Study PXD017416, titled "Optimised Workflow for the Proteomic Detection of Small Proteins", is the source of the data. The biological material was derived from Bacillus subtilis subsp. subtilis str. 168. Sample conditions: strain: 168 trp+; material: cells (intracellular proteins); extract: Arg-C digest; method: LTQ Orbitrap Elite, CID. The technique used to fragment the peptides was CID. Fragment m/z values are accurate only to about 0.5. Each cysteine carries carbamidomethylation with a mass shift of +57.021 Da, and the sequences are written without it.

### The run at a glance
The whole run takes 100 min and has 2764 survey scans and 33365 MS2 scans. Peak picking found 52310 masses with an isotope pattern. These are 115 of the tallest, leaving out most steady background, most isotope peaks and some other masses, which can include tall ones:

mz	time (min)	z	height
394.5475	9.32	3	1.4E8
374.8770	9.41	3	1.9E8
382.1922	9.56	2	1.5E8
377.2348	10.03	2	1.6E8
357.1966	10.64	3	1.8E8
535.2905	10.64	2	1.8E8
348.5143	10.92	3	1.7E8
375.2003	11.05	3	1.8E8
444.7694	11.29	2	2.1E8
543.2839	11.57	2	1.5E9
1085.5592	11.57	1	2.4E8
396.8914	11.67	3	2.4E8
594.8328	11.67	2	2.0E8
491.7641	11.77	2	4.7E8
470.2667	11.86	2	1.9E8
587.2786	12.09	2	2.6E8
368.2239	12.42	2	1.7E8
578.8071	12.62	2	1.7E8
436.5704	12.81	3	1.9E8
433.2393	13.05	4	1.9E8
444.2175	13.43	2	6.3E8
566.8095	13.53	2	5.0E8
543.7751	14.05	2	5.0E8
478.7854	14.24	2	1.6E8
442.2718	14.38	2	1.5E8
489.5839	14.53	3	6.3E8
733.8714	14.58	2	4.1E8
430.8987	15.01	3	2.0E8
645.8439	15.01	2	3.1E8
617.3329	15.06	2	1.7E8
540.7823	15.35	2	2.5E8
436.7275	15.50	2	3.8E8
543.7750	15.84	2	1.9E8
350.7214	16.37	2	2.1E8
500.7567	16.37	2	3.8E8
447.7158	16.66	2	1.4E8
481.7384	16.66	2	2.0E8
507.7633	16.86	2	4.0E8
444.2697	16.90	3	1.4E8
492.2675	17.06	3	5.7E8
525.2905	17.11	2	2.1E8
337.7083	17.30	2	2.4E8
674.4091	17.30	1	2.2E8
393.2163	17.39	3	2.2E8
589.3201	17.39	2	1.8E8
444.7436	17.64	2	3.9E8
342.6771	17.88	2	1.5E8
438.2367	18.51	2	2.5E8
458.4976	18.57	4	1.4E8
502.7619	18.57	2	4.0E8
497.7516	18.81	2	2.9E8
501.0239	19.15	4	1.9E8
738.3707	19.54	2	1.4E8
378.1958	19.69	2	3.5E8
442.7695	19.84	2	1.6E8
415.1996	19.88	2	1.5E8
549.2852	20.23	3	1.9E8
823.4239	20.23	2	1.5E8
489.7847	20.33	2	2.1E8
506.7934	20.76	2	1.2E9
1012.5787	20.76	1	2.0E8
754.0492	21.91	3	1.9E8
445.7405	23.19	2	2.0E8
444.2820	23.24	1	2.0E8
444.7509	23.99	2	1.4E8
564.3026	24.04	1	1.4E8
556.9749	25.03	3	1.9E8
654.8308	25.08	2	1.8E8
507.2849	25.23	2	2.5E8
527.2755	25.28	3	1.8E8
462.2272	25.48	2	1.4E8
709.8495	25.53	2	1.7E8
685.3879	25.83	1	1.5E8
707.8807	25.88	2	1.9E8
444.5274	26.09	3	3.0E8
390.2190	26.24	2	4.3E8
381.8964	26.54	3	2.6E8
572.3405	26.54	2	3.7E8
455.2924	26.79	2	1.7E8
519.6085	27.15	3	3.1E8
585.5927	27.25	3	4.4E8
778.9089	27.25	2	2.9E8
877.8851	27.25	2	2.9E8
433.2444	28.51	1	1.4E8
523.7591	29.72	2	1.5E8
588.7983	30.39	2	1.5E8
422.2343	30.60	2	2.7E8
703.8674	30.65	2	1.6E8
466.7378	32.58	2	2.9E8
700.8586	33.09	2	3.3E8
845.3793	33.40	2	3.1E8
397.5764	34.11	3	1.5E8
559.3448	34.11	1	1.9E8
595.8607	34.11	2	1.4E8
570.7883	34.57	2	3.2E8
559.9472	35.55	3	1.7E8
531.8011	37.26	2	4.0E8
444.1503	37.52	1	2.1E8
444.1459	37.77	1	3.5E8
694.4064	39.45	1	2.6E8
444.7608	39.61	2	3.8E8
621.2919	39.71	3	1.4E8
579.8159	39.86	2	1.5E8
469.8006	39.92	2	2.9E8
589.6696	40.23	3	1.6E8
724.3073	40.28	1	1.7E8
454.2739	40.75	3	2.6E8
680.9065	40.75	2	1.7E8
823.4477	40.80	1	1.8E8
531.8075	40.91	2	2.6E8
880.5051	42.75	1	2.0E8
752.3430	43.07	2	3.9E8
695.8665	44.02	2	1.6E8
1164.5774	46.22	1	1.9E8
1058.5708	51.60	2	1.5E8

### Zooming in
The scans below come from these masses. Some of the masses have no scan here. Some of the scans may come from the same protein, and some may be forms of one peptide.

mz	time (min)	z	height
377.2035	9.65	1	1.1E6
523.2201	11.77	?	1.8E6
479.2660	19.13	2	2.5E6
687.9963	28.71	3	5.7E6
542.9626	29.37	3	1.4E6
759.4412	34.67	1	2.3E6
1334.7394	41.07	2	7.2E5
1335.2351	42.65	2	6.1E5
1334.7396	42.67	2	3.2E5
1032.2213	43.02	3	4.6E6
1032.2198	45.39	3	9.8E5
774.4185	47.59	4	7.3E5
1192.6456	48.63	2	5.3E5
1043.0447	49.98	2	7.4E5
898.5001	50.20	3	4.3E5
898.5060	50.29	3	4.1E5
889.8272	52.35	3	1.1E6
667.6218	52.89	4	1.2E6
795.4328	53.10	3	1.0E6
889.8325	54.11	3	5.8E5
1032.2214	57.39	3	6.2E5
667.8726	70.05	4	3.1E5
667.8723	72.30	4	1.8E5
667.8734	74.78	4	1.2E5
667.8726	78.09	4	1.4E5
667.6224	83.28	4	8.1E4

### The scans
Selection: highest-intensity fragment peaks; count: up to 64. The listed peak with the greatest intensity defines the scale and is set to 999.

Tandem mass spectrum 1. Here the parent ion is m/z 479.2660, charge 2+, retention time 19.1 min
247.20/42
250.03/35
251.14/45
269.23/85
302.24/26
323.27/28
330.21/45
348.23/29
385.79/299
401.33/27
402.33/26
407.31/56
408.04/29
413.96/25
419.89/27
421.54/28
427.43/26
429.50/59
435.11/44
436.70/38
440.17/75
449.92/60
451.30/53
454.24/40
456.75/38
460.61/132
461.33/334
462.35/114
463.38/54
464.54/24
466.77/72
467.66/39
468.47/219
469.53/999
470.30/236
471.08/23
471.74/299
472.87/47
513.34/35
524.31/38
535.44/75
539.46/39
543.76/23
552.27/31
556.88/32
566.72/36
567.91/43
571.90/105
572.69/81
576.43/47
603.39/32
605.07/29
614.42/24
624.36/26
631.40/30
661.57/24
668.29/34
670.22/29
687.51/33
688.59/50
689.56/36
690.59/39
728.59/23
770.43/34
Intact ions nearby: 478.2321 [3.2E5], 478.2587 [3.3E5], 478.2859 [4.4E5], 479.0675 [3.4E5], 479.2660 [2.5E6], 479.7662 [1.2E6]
Annotated peaks: none
Possible identities: unidentified

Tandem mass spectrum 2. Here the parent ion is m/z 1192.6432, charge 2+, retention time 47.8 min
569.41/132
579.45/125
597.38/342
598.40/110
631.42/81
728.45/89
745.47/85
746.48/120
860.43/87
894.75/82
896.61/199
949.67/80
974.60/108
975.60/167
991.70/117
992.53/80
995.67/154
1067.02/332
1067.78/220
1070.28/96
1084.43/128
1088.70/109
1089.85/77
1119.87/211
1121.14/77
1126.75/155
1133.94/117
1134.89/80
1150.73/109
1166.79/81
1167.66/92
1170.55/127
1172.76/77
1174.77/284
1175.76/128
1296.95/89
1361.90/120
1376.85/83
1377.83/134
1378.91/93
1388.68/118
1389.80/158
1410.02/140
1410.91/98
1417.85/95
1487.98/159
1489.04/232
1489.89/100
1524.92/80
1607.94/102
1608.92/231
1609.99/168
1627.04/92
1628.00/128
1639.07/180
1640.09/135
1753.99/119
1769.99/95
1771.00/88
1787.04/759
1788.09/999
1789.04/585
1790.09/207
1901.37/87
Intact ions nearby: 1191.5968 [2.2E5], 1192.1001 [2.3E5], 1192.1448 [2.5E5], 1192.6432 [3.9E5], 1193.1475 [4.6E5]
Annotated peaks:
- 631.42: y6
- 745.47: y7 +N
- 860.43: y8 +D
- 975.60: y9 +N[Deamidated]
- 1088.70: y10 +L
- 1389.80: y13 +TVT
- 1489.04: y14 +V
- 1788.09: y17 +PSD
- 894.75: y17^2
- 597.38: b5
- 896.61: b8 +PSD
- 995.67: b9 +V
- 1296.95: b12 +TVT
- 1410.02: b13 +L
- 1524.92: b14 +N[Deamidated]
- 1753.99: b16 +DN
- 1070.28: b20^2
- 728.45: y7-17
- 1172.76: y11-17
- 1769.99: y17-18
- 579.45: b5-18
- 569.41: a5
- 1119.87: b21^2 or y21-18^2
- 598.40: b5 isotope
- 1089.85: y10 isotope
- 1410.91: b13 isotope
- 1489.89: y14 isotope
- 1771.00: y17-18 isotope
- 1789.04: y17 isotope
Possible identities:
#1 KLLEIPSDVTVTLN[Deamidated]DNNTVAVK 0.90
#2 KLLEIPSDVTVTLNDN[Deamidated]NTVAVK 0.05
The doubt is over which residue is modified.
From: Large ribosomal subunit protein uL6 (rplF, P46898)

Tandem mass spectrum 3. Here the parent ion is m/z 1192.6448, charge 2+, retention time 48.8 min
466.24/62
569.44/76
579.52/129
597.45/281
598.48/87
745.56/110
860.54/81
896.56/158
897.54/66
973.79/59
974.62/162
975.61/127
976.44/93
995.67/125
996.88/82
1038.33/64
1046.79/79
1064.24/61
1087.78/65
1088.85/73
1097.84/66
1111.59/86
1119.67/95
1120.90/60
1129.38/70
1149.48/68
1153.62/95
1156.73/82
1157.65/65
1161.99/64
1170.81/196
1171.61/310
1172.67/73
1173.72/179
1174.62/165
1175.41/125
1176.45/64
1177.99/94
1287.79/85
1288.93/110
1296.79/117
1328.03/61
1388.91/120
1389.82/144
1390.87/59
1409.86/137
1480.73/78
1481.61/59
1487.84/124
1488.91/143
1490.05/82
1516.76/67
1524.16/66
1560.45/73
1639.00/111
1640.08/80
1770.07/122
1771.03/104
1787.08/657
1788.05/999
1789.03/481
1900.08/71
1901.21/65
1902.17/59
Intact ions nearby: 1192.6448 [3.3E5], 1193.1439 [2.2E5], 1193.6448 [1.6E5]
Annotated peaks:
- 745.56: y7
- 860.54: y8 +D
- 974.62: y9 +N
- 1087.78: y10 +L
- 1287.79: y12 +VT
- 1388.91: y13 +T
- 1487.84: y14 +V
- 1787.08: y17 +PSD
- 1900.08: y18 +I
- 597.45: b5
- 896.56: b8 +PSD
- 995.67: b9 +V
- 1296.79: b12 +TVT
- 1409.86: b13 +L
- 1639.00: b15 +ND
- 1171.61: y11-17
- 1770.07: y17-17
- 466.24: b4-18
- 579.52: b5-18
- 569.44: a5
- 598.48: b5 isotope
- 897.54: b8 isotope
- 975.61: y9 isotope
- 1172.67: y11-17 isotope
- 1488.91: y14 isotope
- 1640.08: b15 isotope
- 1771.03: y17-17 isotope
- 1901.21: y18 isotope
Possible identities:
#1 KLLEIPSDVTVTLNDNNTVAVK with an M+1 precursor 0.65
#2 KLLEIPSDVTVTLN[Deamidated]DNNTVAVK 0.20
The 1 Da shift has two readings: isotope or deamidation.
From: Large ribosomal subunit protein uL6 (rplF, P46898)

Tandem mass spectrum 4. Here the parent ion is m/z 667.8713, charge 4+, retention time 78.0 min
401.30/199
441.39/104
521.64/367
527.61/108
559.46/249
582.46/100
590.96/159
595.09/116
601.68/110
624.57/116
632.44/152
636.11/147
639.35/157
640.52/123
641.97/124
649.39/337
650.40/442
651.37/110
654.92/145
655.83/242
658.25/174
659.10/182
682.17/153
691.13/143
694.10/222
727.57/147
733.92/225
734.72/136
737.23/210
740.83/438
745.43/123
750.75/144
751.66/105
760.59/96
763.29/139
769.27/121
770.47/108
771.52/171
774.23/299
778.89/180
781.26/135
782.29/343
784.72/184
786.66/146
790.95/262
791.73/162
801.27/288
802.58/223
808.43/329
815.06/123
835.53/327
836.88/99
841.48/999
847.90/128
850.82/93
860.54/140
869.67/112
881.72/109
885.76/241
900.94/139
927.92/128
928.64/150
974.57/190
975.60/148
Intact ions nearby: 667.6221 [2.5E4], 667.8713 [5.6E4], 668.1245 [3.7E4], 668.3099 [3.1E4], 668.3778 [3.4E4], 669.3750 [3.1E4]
Annotated peaks:
- 745.43: y7
- 860.54: y8 +D
- 802.58: y15^2
- 639.35: b6
- 881.72: b8 +EI
- 590.96: b11^2 +PSD
- 691.13: b13^2 +VT
- 740.83: b14^2 +V
- 790.95: b15^2 +T
- 808.43: b23^3
- 841.48: b24^3 +V
Possible identities:
#1 VGKKLLEIPSDVTVTLN[Deamidated]DNNTVAVK 0.45
#2 VGKKLLEIPSDVTVTLNDNNTVAVK with an M+1 precursor 0.40
From: Large ribosomal subunit protein uL6 (rplF, P46898)

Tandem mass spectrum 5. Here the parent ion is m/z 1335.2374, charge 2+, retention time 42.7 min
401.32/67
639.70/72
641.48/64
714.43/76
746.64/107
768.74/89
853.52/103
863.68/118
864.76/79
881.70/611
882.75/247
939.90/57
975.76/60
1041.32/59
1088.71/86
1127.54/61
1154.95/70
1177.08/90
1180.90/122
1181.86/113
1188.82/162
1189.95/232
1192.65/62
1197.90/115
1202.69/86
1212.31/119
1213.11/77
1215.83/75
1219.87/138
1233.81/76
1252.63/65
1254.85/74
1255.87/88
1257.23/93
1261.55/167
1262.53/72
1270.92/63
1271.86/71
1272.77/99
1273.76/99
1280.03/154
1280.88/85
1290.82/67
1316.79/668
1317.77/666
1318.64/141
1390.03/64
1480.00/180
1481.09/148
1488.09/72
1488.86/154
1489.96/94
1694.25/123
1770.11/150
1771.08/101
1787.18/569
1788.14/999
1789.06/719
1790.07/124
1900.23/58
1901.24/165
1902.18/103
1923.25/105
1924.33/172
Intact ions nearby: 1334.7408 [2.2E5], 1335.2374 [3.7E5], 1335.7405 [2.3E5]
Annotated peaks:
- 746.64: y7
- 975.76: y9 +ND
- 1088.71: y10 +L
- 1189.95: y11 +T
- 1390.03: y13 +TV
- 1488.86: y14 +V
- 1788.14: y17 +PSD
- 1901.24: y18 +I
- 639.70: b6
- 768.74: b7 +E
- 881.70: b8 +I
- 1180.90: b11 +PSD
- 1280.03: b12 +V
- 1480.00: b14 +TV
- 1694.25: b16 +TL
- 1923.25: b18 +ND
- 1127.54: b21^2 +N[Deamidated]NT
- 1177.08: b22^2 +V
- 1212.31: b23^2 +A
- 1270.92: y12-18
- 1271.86: y12-17
- 1770.11: y17-18
- 863.68: b8-18
- 882.75: b8 isotope
- 1181.86: b11 isotope
- 1280.88: b12 isotope
- 1481.09: b14 isotope
- 1489.96: y14 isotope
- 1771.08: y17-18 isotope
- 1789.06: y17 isotope
- 1902.18: y18 isotope
Possible identities:
#1 VGKKLLEIPSDVTVTLNDN[Deamidated]NTVAVK with an M+1 precursor 0.80
#2 VGKKLLEIPSDVTVTLN[Deamidated]DNNTVAVK with an M+1 precursor 0.05
From: Large ribosomal subunit protein uL6 (rplF, P46898)

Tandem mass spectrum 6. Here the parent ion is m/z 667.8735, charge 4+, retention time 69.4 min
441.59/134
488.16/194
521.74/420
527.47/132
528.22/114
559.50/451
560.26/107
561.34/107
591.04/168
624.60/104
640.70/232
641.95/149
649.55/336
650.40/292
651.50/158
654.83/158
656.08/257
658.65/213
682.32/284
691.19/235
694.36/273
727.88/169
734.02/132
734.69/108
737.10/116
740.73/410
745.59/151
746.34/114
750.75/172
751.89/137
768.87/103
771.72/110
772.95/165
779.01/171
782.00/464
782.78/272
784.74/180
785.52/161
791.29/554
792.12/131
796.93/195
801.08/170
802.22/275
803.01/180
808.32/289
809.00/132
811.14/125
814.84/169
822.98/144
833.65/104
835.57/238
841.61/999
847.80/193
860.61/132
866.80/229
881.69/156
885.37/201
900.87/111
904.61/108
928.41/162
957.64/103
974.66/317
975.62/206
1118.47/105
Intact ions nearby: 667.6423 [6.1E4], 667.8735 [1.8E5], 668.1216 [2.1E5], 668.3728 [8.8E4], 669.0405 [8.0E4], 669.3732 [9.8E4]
Annotated peaks:
- 860.61: y8
- 974.66: y9 +N
- 881.69: b8
- 441.59: b8^2
- 591.04: b11^2 +PSD
- 640.70: b12^2 +V
- 691.19: b13^2 +T
- 740.73: b14^2 +V
- 791.29: b15^2 +T
- 847.80: b16^2 +L
- 904.61: b17^2 +N
- 841.61: b24^3
- 782.00: b15-18^2
- 975.62: y9 isotope
Possible identities:
#1 VGKKLLEIPSDVTVTLNDNNTVAVK with an M+1 precursor 0.35
#2 VGKKLLEIPSDVTVTLNDN[Deamidated]NTVAVK 0.20
#3 VGKKLLEIPSDVTVTLNDNN[Deamidated]TVAVK 0.20
#4 VGKKLLEIPSDVTVTLN[Deamidated]DNNTVAVK 0.15
From: Large ribosomal subunit protein uL6 (rplF, P46898)

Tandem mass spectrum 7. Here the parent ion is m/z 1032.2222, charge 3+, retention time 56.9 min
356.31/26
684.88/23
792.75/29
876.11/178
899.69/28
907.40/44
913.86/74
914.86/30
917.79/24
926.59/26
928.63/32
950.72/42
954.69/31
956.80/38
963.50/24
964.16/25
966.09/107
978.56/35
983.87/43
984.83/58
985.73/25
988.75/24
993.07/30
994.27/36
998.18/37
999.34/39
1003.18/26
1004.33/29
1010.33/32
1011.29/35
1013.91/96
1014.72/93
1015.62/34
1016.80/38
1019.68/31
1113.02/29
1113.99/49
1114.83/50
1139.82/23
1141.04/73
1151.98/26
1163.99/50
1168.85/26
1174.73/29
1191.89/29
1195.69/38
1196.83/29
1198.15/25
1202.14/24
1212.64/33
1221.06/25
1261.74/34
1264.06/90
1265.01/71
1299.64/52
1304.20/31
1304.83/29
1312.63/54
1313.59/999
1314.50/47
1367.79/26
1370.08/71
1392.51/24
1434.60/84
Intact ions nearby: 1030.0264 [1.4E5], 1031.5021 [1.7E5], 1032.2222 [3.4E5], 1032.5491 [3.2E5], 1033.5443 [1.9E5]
Annotated peaks:
- 964.16: y18^2
- 1114.83: y21^2 +TVT
- 1313.59: y25^2
- 876.11: y25^3
- 1434.60: y27^2 +EI
- 356.31: b3 +LLE
Possible identities:
#1 LLEIPSDVTVTLNDN[Deamidated]NTVAVKGPKGELTR 0.30
#2 LLEIPSDVTVTLNDNN[Deamidated]TVAVKGPKGELTR 0.30
#3 LLEIPSDVTVTLN[Deamidated]DNNTVAVKGPKGELTR 0.15
#4 LLEIPSDVTVTLNDNNTVAVKGPKGELTR with an M+1 precursor 0.05
From: Large ribosomal subunit protein uL6 (rplF, P46898), if the peptide is right

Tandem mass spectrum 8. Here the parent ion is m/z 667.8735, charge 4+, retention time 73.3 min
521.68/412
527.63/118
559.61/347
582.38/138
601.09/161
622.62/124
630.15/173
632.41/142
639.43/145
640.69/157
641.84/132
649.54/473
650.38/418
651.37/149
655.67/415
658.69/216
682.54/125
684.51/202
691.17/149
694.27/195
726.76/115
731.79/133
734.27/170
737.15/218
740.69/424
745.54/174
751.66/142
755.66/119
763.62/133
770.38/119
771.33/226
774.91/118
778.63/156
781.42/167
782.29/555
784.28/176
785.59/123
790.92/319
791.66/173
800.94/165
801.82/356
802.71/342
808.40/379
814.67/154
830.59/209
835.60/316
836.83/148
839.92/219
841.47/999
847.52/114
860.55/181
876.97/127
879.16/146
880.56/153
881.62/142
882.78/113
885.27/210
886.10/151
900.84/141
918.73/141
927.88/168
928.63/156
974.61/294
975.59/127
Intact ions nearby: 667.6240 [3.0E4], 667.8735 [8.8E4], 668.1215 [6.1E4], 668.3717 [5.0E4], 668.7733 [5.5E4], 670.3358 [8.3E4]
Annotated peaks:
- 745.54: y7
- 860.55: y8 +D
- 974.61: y9 +N
- 801.82: y15^2
- 639.43: b6
- 640.69: b12^2
- 691.17: b13^2 +T
- 740.69: b14^2 +V
- 790.92: b15^2 +T
- 808.40: b23^3
- 841.47: b24^3 +V
- 975.59: y9 isotope
Possible identities:
#1 VGKKLLEIPSDVTVTLNDNNTVAVK with an M+1 precursor 0.55
#2 VGKKLLEIPSDVTVTLN[Deamidated]DNNTVAVK 0.25
#3 VGKKLLEIPSDVTVTLNDNN[Deamidated]TVAVK 0.05
From: Large ribosomal subunit protein uL6 (rplF, P46898)

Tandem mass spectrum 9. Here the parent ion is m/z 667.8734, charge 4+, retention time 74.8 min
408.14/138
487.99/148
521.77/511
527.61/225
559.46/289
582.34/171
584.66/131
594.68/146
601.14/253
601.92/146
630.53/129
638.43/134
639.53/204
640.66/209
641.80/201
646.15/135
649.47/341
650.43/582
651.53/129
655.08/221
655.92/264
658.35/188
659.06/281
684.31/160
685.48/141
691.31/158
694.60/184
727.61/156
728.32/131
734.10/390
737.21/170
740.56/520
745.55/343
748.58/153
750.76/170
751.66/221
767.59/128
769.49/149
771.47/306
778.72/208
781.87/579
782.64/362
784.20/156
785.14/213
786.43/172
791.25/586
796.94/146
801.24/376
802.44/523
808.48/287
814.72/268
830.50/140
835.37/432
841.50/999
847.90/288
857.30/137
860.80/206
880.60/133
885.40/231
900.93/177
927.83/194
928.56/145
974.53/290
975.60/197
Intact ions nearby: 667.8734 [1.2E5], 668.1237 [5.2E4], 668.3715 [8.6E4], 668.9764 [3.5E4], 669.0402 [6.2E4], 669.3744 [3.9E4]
Annotated peaks:
- 745.55: y7
- 974.53: y9 +ND
- 639.53: b6
- 640.66: b12^2
- 740.56: b14^2 +TV
- 791.25: b15^2 +T
- 841.50: b24^3
- 975.60: y9 isotope
Possible identities:
#1 VGKKLLEIPSDVTVTLNDNNTVAVK with an M+1 precursor 0.45
#2 VGKKLLEIPSDVTVTLN[Deamidated]DNNTVAVK 0.10
The 1 Da shift has two readings: isotope or deamidation.
From: Large ribosomal subunit protein uL6 (rplF, P46898), if the peptide is right

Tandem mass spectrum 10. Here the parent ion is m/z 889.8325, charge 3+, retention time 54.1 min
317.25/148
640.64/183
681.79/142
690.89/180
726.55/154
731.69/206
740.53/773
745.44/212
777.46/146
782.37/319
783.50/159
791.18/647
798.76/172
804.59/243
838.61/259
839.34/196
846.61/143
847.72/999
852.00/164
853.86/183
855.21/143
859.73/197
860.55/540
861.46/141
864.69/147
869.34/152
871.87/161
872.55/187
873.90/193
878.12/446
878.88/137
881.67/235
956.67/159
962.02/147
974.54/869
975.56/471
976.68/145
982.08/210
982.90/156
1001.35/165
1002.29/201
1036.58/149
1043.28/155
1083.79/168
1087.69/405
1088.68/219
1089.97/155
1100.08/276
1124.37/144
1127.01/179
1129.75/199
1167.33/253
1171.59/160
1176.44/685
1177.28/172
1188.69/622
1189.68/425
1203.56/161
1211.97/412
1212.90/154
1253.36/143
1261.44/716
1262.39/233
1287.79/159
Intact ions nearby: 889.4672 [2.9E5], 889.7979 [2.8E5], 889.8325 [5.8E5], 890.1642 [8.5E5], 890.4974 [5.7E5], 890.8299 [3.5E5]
Relative to scan 2, this peptide measures about 283.20 Da heavier. Shared peaks include scan 2's y7 and y8. Moved by the same mass, divided by the ion's charge: that scan's b20^2 to 1211.97 (b23^2 here).
Annotated peaks:
- 317.25: y3 +AVK
- 745.44: y7
- 860.55: y8 +D
- 974.54: y9 +N
- 1087.69: y10 +L
- 1188.69: y11 +T
- 1287.79: y12 +V
- 881.67: b8
- 640.64: b12^2
- 690.89: b13^2 +T
- 740.53: b14^2 +V
- 791.18: b15^2 +T
- 847.72: b16^2 +L
- 962.02: b18^2 +ND
- 1127.01: b21^2 +NNT
- 1176.44: b22^2 +V
- 1211.97: b23^2 +A
- 1261.44: b24^2 +V
- 731.69: b14-18^2
- 1167.33: b22-18^2
- 861.46: y8 isotope
- 975.56: y9 isotope
- 1088.68: y10 isotope
- 1189.68: y11 isotope
Possible identities:
#1 VGKKLLEIPSDVTVTLNDNNTVAVK 0.99
From: Large ribosomal subunit protein uL6 (rplF, P46898)

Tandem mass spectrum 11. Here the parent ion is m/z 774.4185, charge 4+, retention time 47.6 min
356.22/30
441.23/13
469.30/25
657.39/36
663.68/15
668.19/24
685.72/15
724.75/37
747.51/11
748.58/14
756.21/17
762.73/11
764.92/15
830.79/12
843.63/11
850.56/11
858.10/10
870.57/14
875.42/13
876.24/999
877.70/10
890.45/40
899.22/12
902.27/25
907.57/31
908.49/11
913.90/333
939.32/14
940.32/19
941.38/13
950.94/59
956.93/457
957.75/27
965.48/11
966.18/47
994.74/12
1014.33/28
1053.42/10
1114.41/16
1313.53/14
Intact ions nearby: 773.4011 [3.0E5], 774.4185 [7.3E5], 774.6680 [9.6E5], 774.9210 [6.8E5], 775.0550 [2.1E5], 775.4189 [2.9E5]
Annotated peaks:
- 907.57: y17^2
- 876.24: y25^3
- 913.90: y26^3 +I
- 956.93: y27^3 +E
- 356.22: b3 +LLE
- 469.30: b4 +I
Possible identities:
#1 LLEIPSDVTVTLNDNN[Deamidated]TVAVKGPKGELTR 0.35
#2 LLEIPSDVTVTLNDN[Deamidated]NTVAVKGPKGELTR 0.30
#3 LLEIPSDVTVTLN[Deamidated]DNNTVAVKGPKGELTR 0.15
The doubt is over which residue is modified.
From: Large ribosomal subunit protein uL6 (rplF, P46898), if the peptide is right

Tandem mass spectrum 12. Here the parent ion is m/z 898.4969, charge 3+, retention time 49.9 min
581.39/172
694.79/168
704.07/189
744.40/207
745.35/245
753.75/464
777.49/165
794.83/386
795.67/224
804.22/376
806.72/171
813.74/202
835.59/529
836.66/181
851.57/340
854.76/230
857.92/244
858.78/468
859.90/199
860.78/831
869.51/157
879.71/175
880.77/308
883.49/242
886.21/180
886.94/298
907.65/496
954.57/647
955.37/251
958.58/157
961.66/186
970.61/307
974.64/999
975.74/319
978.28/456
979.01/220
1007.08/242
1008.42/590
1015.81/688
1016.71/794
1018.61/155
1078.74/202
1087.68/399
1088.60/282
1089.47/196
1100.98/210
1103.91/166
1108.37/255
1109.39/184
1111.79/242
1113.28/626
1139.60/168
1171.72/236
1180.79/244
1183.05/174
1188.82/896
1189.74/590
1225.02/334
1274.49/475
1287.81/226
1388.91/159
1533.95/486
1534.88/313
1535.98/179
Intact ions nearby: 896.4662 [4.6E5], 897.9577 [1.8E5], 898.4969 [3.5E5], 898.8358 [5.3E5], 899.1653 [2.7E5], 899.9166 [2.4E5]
Against scan 10, the neutral mass is about 25.99 Da heavier. The peaks in common include that scan's y9, y10, y11 and y12. Shifted by that mass, divided by the ion's charge: scan 10's b8 to 907.65, b13^2 to 704.07, b14^2 to 753.75, b15^2 to 804.22, b23^2 to 1225.02.
Annotated peaks:
- 974.64: y9
- 1087.68: y10 +L
- 1188.82: y11 +T
- 1287.81: y12 +V
- 1388.91: y13 +T
- 794.83: b7
- 907.65: b8 +I
- 704.07: b13^2
- 753.75: b14^2 +V
- 804.22: b15^2 +T
- 1225.02: b23^2
- 1274.49: b24^2 +V
- 1171.72: y11-17
- 879.71: a8
- 860.78: b16^2 or y8
- 795.67: b7 isotope
- 975.74: y9 isotope
- 1088.60: y10 isotope
- 1189.74: y11 isotope
Possible identities:
#1 [Delta:H(2)C(2)]-VGKKLLEIPSDVTVTLNDNNTVAVK 0.65
From: Large ribosomal subunit protein uL6 (rplF, P46898), if the peptide is right

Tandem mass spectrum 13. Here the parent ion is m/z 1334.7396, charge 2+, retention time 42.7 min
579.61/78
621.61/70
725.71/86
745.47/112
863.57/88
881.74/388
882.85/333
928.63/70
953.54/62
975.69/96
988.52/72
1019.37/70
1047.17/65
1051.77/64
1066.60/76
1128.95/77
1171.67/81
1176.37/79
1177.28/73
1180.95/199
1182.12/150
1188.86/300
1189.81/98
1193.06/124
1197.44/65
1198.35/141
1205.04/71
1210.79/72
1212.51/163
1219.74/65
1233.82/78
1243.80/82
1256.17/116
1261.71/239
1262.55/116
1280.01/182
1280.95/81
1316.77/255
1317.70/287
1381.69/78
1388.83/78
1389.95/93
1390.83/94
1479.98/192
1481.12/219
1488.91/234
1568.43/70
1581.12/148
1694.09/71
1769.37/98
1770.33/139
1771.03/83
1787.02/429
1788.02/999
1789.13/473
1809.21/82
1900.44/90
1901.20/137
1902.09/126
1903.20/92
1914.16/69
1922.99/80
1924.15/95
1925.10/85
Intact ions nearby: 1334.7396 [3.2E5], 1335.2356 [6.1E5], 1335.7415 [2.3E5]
Relative to scan 2, this peptide measures about 284.19 Da heavier. The peaks in common include that scan's y7, y9, y13, y14 and y17. Moved by the same mass: scan 2's b5 to 881.74 (b8 here), b8 to 1180.95 (b11 here), b9 to 1280.01 (b12 here), b12 to 1581.12 (b15 here), b13 to 1694.09 (b16 here).
Annotated peaks:
- 745.47: y7
- 975.69: y9 +N[Deamidated]D
- 1389.95: y13
- 1488.91: y14 +V
- 1788.02: y17 +PSD
- 1901.20: y18 +I
- 1128.95: y21^2 +LLE
- 1193.06: y22^2 +K
- 881.74: b8
- 1180.95: b11 +PSD
- 1280.01: b12 +V
- 1479.98: b14 +TV
- 1581.12: b15 +T
- 1694.09: b16 +L
- 1809.21: b17 +N[Deamidated]
- 1212.51: b23^2
- 1171.67: y11-18
- 1771.03: y17-17
- 621.61: b6-18
- 863.57: b8-18
- 1261.71: b12-18 or b24^2
- 1182.12: b11 isotope
- 1280.95: b12 isotope
- 1390.83: y13 isotope
- 1481.12: b14 isotope
- 1789.13: y17 isotope
- 1902.09: y18 isotope
Possible identities:
#1 VGKKLLEIPSDVTVTLN[Deamidated]DNNTVAVK 0.90
From: Large ribosomal subunit protein uL6 (rplF, P46898)

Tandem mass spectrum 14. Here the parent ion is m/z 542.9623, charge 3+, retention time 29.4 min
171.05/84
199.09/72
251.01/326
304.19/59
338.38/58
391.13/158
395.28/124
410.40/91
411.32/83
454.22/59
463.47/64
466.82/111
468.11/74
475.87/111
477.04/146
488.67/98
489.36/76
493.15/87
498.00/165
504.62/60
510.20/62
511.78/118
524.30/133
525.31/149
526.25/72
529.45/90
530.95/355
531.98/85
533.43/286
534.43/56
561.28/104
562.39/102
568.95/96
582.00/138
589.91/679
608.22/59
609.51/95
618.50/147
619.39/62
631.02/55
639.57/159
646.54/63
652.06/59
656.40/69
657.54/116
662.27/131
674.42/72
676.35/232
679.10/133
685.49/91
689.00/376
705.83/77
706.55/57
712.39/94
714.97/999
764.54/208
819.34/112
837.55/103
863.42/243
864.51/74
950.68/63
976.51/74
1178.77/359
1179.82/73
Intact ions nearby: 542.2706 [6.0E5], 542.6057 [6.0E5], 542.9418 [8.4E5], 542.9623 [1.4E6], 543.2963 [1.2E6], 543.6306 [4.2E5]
Annotated peaks:
- 304.19: y2 +ER
- 676.35: y6
- 395.28: y7^2 +L
- 657.54: y12^2
- 251.01: b5^2
- 662.27: b13^2
Possible identities:
#1 SLLGEIQPLEGSVER 0.85
From: Uncharacterized ABC transporter ATP-binding protein YfmM (yfmM, O34512)

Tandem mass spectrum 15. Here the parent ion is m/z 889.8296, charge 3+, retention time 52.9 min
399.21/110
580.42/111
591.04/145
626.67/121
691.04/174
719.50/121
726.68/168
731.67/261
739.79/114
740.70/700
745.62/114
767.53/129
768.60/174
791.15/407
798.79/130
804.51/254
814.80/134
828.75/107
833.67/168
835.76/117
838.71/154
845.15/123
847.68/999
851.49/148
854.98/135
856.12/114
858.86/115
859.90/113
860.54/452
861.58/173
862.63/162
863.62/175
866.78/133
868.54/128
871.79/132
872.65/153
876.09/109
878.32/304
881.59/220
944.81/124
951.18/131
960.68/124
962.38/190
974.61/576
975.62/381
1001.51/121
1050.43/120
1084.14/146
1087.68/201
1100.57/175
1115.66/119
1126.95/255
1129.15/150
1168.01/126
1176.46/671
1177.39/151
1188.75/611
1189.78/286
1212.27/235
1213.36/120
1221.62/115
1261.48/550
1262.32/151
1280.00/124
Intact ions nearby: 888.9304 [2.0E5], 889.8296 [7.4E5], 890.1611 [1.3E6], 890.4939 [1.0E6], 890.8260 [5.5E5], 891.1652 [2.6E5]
The same precursor as scan 10. Shared peaks include that scan's b18^2, b21^2, b22^2, b24^2, y8, y9, y10 and y11.
Annotated peaks:
- 860.54: y8
- 974.61: y9 +N
- 1087.68: y10 +L
- 1188.75: y11 +T
- 768.60: b7
- 881.59: b8 +I
- 591.04: b11^2 +PSD
- 691.04: b13^2 +VT
- 740.70: b14^2 +V
- 791.15: b15^2 +T
- 847.68: b16^2 +L
- 962.38: b18^2 +ND
- 1126.95: b21^2 +NNT
- 1176.46: b22^2 +V
- 1261.48: b24^2 +AV
- 863.62: b8-18
- 960.68: b9-18
- 731.67: b14-18^2
- 838.71: b16-18^2
- 861.58: y8 isotope
- 975.62: y9 isotope
- 1189.78: y11 isotope
Possible identities:
#1 VGKKLLEIPSDVTVTLNDNNTVAVK 0.99
From: Large ribosomal subunit protein uL6 (rplF, P46898)

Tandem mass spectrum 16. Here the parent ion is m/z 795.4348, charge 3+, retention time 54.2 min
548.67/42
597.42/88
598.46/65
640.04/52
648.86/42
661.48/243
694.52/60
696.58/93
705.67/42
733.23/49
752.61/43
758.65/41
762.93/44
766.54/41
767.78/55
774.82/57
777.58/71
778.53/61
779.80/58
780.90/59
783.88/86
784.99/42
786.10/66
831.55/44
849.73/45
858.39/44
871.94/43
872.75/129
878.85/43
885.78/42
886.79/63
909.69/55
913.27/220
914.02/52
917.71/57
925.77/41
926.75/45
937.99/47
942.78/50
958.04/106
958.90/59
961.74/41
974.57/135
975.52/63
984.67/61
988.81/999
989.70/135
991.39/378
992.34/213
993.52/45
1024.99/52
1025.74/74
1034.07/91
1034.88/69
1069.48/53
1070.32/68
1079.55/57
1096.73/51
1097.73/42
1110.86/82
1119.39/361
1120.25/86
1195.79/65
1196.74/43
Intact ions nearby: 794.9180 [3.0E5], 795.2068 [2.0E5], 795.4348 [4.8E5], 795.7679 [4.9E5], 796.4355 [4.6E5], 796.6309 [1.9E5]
Annotated peaks: none
Possible identities: unknown

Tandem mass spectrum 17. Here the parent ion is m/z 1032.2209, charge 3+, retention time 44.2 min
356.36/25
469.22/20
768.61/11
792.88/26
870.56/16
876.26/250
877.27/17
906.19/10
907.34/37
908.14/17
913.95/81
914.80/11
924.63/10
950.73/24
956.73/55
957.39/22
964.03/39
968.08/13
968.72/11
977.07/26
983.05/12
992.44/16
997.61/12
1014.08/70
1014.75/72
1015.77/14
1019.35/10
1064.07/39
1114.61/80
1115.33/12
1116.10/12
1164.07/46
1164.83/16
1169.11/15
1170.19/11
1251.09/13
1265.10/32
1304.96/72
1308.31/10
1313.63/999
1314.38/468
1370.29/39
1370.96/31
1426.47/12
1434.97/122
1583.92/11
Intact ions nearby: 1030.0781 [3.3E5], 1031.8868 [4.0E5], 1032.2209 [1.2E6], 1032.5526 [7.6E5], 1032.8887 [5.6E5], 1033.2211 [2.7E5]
Annotated peaks:
- 792.88: y15^2
- 907.34: y17^2 +ND
- 964.03: y18^2 +L
- 1014.75: y19^2 +T
- 1064.07: y20^2 +V
- 1114.61: y21^2 +T
- 1164.07: y22^2 +V
- 1265.10: y24^2 +SD
- 1313.63: y25^2 +P
- 876.26: y25^3
- 1370.29: y26^2 +I
- 913.95: y26^3
- 1434.97: y27^2 +E
- 356.36: b3 +LLE
Possible identities:
#1 LLEIPSDVTVTLNDNN[Deamidated]TVAVKGPKGELTR 0.35
#2 LLEIPSDVTVTLNDN[Deamidated]NTVAVKGPKGELTR 0.25
#3 LLEIPSDVTVTLN[Deamidated]DNNTVAVKGPKGELTR 0.25
The doubt is over which residue is modified.
From: Large ribosomal subunit protein uL6 (rplF, P46898)

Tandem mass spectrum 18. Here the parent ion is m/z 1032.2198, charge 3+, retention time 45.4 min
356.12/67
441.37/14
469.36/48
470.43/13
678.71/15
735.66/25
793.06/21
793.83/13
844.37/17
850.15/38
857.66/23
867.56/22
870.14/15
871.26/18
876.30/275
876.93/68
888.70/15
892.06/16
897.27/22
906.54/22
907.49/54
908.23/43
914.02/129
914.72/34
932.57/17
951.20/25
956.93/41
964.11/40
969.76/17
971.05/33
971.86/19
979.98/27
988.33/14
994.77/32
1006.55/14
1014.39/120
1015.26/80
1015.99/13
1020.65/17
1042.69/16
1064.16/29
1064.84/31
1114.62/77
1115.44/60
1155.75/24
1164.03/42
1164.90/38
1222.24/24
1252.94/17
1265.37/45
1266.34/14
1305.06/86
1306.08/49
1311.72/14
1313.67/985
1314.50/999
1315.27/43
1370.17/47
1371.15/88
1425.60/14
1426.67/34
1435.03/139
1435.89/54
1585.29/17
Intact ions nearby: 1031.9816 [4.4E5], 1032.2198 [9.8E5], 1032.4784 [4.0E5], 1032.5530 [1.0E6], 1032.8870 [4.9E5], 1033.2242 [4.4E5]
Annotated peaks:
- 857.66: y8
- 1155.75: y11 +AVK
- 735.66: y14^2 +NTV
- 793.06: y15^2 +N[Deamidated]
- 907.49: y17^2 +ND
- 964.11: y18^2 +L
- 1014.39: y19^2 +T
- 1064.16: y20^2 +V
- 1114.62: y21^2 +T
- 1164.03: y22^2 +V
- 1265.37: y24^2 +SD
- 1313.67: y25^2 +P
- 876.30: y25^3
- 1370.17: y26^2 +I
- 914.02: y26^3
- 1435.03: y27^2 +E
- 956.93: y27^3
- 994.77: y28^3 +L
- 356.12: b3 +LLE
- 469.36: b4 +I
- 867.56: b8
- 1305.06: y25-18^2 or y25-17^2
- 470.43: b4 isotope
Possible identities:
#1 LLEIPSDVTVTLNDN[Deamidated]NTVAVKGPKGELTR 0.45
#2 LLEIPSDVTVTLNDNN[Deamidated]TVAVKGPKGELTR 0.40
#3 LLEIPSDVTVTLN[Deamidated]DNNTVAVKGPKGELTR 0.05
The doubt is over which residue is modified.
From: Large ribosomal subunit protein uL6 (rplF, P46898)

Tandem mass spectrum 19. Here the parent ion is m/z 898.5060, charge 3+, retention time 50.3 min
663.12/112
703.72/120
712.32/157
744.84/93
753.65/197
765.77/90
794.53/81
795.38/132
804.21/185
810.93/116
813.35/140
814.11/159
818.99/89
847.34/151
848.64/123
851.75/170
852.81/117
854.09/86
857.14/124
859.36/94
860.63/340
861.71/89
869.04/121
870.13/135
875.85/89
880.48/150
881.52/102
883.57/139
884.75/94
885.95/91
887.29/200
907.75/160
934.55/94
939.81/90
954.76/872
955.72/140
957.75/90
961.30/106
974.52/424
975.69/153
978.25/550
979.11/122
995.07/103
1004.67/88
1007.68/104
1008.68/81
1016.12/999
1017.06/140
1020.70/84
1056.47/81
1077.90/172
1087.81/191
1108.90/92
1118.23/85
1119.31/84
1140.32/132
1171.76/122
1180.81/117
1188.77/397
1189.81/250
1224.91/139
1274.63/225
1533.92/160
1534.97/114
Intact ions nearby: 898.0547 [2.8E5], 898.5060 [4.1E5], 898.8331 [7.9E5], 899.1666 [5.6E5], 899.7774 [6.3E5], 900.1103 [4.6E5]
Annotated peaks:
- 860.63: y8
- 974.52: y9 +N
- 1087.81: y10 +L
- 1188.77: y11 +T
- 794.53: b7
- 907.75: b8 +I
- 1004.67: b9 +P
- 753.65: b14^2
- 804.21: b15^2 +T
- 1224.91: b23^2
- 1274.63: b24^2 +V
- 1171.76: y11-17
- 744.84: y14^2 or b14-18^2
- 861.71: y8 isotope
- 975.69: y9 isotope
- 1189.81: y11 isotope
Possible identities:
#1 [Delta:H(2)C(2)]-VGKKLLEIPSDVTVTLNDNNTVAVK 0.25
From: Large ribosomal subunit protein uL6 (rplF, P46898), if the peptide is right

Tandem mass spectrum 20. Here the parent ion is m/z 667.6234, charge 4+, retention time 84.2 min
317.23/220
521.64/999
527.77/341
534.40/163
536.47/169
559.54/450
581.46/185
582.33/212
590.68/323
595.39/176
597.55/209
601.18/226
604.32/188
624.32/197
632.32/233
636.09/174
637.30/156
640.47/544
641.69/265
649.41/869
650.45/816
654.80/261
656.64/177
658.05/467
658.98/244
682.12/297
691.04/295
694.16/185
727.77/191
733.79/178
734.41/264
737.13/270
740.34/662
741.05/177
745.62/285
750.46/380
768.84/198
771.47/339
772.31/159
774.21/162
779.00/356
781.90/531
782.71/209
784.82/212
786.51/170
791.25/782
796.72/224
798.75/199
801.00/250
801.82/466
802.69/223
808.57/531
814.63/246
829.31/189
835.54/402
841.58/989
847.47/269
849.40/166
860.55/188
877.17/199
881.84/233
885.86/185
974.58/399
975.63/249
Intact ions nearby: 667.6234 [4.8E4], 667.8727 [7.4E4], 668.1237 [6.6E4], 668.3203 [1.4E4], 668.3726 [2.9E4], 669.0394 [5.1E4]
Same neutral mass as scan 15, in a different charge state, but 31 min later. Recurring here: that scan's b13^2, b14^2, b15^2, b16^2, y8 and y9.
Annotated peaks:
- 317.23: y3 +AVK
- 860.55: y8
- 974.58: y9 +N
- 801.82: y15^2
- 640.47: b12^2
- 691.04: b13^2 +T
- 740.34: b14^2 +V
- 791.25: b15^2 +T
- 527.77: b15^3
- 847.47: b16^2 +L
- 750.46: b7-18
- 975.63: y9 isotope
Possible identities:
#1 VGKKLLEIPSDVTVTLNDNNTVAVK 0.99
From: Large ribosomal subunit protein uL6 (rplF, P46898)

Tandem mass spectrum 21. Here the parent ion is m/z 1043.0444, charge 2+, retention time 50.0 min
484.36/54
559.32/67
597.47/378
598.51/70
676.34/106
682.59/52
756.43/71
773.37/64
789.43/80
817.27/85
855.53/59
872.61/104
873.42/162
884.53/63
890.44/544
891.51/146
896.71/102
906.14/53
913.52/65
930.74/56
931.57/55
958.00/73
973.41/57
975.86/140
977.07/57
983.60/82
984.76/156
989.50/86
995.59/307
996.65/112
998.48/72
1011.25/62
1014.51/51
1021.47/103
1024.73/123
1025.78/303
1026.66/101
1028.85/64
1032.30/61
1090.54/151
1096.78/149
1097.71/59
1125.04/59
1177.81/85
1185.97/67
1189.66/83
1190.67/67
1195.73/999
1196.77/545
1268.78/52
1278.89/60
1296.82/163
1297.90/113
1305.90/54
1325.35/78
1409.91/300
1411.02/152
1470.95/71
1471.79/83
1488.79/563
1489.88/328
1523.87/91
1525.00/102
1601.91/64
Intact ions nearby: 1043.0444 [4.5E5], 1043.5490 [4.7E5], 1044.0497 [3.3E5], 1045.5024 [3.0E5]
Against scan 2, this peptide measures about 299.20 Da lighter. The peaks in common include scan 2's b5, b8, b9, b12 and b13. Moved by the same mass: scan 2's y9 to 676.34 (y6 here), y10 to 789.43 (y7 here), y13 to 1090.54 (y10 here), y14 to 1189.66 (y11 here), y17 to 1488.79 (y14 here).
Annotated peaks:
- 676.34: y6
- 789.43: y7 +L
- 890.44: y8 +T
- 989.50: y9 +V
- 1090.54: y10 +T
- 1189.66: y11 +V
- 1488.79: y14 +PSD
- 1601.91: y15 +I
- 484.36: b4
- 597.47: b5 +I
- 896.71: b8 +PSD
- 995.59: b9 +V
- 1096.78: b10 +T
- 1195.73: b11 +V
- 1296.82: b12 +T
- 1409.91: b13 +L
- 1523.87: b14 +N
- 984.76: b18^2
- 873.42: y8-17
- 1471.79: y14-17
- 1177.81: b11-18
- 1278.89: b12-18
- 1268.78: a12
- 598.51: b5 isotope
- 891.51: y8 isotope
- 996.65: b9 isotope
- 1097.71: b10 isotope
- 1190.67: y11 isotope
- 1196.77: b11 isotope
- 1297.90: b12 isotope
- 1411.02: b13 isotope
- 1489.88: y14 isotope
- 1525.00: b14 isotope
Possible identities:
#1 KLLEIPSDVTVTLNDNNTV 0.99
From: Large ribosomal subunit protein uL6 (rplF, P46898)

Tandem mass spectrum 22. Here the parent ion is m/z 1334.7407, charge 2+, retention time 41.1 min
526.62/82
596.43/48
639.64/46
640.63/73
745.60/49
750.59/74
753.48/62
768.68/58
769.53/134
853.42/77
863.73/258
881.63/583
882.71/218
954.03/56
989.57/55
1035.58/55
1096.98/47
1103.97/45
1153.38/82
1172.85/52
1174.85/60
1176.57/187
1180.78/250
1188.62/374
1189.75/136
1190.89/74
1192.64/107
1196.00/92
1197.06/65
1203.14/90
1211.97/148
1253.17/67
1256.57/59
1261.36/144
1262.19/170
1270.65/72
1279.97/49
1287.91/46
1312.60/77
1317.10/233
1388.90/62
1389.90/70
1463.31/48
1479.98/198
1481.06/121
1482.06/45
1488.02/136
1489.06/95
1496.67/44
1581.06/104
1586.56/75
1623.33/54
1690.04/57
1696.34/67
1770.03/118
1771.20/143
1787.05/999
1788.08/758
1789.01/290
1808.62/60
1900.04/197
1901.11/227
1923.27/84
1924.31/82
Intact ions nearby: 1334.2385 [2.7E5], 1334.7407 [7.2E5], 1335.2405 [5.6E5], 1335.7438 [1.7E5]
Annotated peaks:
- 745.60: y7
- 1188.62: y11
- 1287.91: y12 +V
- 1388.90: y13 +T
- 1488.02: y14 +V
- 1690.04: y16 +SD
- 1787.05: y17 +P
- 1900.04: y18 +I
- 1192.64: y22^2
- 526.62: b5
- 639.64: b6 +L
- 768.68: b7 +E
- 881.63: b8 +I
- 1180.78: b11 +PSD
- 1279.97: b12 +V
- 1479.98: b14 +TV
- 1581.06: b15 +T
- 1923.27: b18 +LND
- 1211.97: b23^2
- 1261.36: b24^2 +V
- 1270.65: y12-17
- 1770.03: y17-17
- 750.59: b7-18
- 863.73: b8-18
- 882.71: b8 isotope
- 1189.75: y11 isotope
- 1481.06: b14 isotope
- 1489.06: y14 isotope
- 1771.20: y17-17 isotope
- 1788.08: y17 isotope
- 1901.11: y18 isotope
- 1924.31: b18 isotope
Possible identities:
#1 VGKKLLEIPSDVTVTLNDNNTVAVK with an M+1 precursor 0.85
#2 VGKKLLEIPSDVTVTLN[Deamidated]DNNTVAVK 0.10
The 1 Da shift has two readings: isotope or deamidation.
From: Large ribosomal subunit protein uL6 (rplF, P46898)

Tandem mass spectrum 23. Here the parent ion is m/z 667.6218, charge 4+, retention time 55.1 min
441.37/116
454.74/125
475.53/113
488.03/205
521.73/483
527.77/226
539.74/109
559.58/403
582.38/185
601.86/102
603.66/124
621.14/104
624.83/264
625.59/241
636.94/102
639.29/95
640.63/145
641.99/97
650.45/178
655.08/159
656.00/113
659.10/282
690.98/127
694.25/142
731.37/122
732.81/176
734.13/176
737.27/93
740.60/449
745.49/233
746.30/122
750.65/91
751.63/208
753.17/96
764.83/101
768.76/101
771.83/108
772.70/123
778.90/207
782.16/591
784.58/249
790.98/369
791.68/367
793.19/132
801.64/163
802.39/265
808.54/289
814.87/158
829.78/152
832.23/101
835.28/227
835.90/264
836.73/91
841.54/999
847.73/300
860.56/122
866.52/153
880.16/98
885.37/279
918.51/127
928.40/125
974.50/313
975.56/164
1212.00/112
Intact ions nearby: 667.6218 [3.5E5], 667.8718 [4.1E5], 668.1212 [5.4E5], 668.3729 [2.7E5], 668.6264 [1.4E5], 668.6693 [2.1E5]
Same precursor as scan 20, but 29 min earlier. Recurring here: scan 20's b12^2, b13^2, b14^2, b15^2, b16^2, y8 and y9.
Annotated peaks:
- 745.49: y7
- 860.56: y8 +D
- 974.50: y9 +N
- 441.37: b8^2
- 640.63: b12^2
- 690.98: b13^2 +T
- 740.60: b14^2 +V
- 790.98: b15^2 +T
- 847.73: b16^2 +L
- 1212.00: b23^2
- 841.54: b24^3 +V
- 782.16: b15-18^2
- 746.30: y7 isotope
- 975.56: y9 isotope
Possible identities:
#1 VGKKLLEIPSDVTVTLNDNNTVAVK 0.99
From: Large ribosomal subunit protein uL6 (rplF, P46898)

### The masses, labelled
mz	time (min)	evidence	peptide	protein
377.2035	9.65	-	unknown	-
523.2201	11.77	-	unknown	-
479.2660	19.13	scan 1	unknown	-
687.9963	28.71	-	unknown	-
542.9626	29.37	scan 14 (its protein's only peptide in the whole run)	SLLGEIQPLEGSVER	yfmM (rests on one peptide)
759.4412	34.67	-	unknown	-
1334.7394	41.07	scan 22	VGKKLLEIPSDVTVTLNDNNTVAVK with an M+1 precursor	rplF
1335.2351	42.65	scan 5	VGKKLLEIPSDVTVTLNDN[Deamidated]NTVAVK with an M+1 precursor (uncertain)	rplF
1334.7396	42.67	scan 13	VGKKLLEIPSDVTVTLN[Deamidated]DNNTVAVK	rplF
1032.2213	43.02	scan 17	LLEIPSDVTVTLNDNN[Deamidated]TVAVKGPKGELTR (site uncertain)	rplF
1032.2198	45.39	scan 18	LLEIPSDVTVTLNDN[Deamidated]NTVAVKGPKGELTR (site uncertain)	rplF
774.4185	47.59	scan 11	LLEIPSDVTVTLNDNN[Deamidated]TVAVKGPKGELTR (only a guess)	rplF, if the peptide is right
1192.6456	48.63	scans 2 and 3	KLLEIPSDVTVTLN[Deamidated]DNNTVAVK (site uncertain)	rplF
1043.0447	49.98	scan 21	KLLEIPSDVTVTLNDNNTV	rplF
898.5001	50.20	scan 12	[Delta:H(2)C(2)]-VGKKLLEIPSDVTVTLNDNNTVAVK (uncertain)	rplF, if the peptide is right
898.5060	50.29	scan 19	[Delta:H(2)C(2)]-VGKKLLEIPSDVTVTLNDNNTVAVK (only a guess)	rplF, if the peptide is right
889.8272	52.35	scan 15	VGKKLLEIPSDVTVTLNDNNTVAVK	rplF
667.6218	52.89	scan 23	VGKKLLEIPSDVTVTLNDNNTVAVK	rplF
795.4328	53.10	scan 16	unknown	-
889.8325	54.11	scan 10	VGKKLLEIPSDVTVTLNDNNTVAVK	rplF
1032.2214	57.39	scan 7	LLEIPSDVTVTLNDN[Deamidated]NTVAVKGPKGELTR (only a guess)	rplF, if the peptide is right
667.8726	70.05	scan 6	VGKKLLEIPSDVTVTLNDNNTVAVK with an M+1 precursor (modification uncertain)	rplF
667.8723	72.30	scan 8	VGKKLLEIPSDVTVTLNDNNTVAVK with an M+1 precursor (modification uncertain)	rplF
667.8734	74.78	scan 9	VGKKLLEIPSDVTVTLNDNNTVAVK with an M+1 precursor (only a guess)	rplF, if the peptide is right
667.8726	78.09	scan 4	VGKKLLEIPSDVTVTLN[Deamidated]DNNTVAVK (modification uncertain)	rplF
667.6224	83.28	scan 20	VGKKLLEIPSDVTVTLNDNNTVAVK	rplF

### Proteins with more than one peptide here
- Scans 2, 3, 4, 5, 6, 8, 10, 13, 15, 17, 18, 20, 21, 22 and 23: 4 peptides of Large ribosomal subunit protein uL6 (rplF, P46898). These scans cover residues 4-36 of its 179 residues. Scans 7, 9, 11, 12 and 19 may belong here too.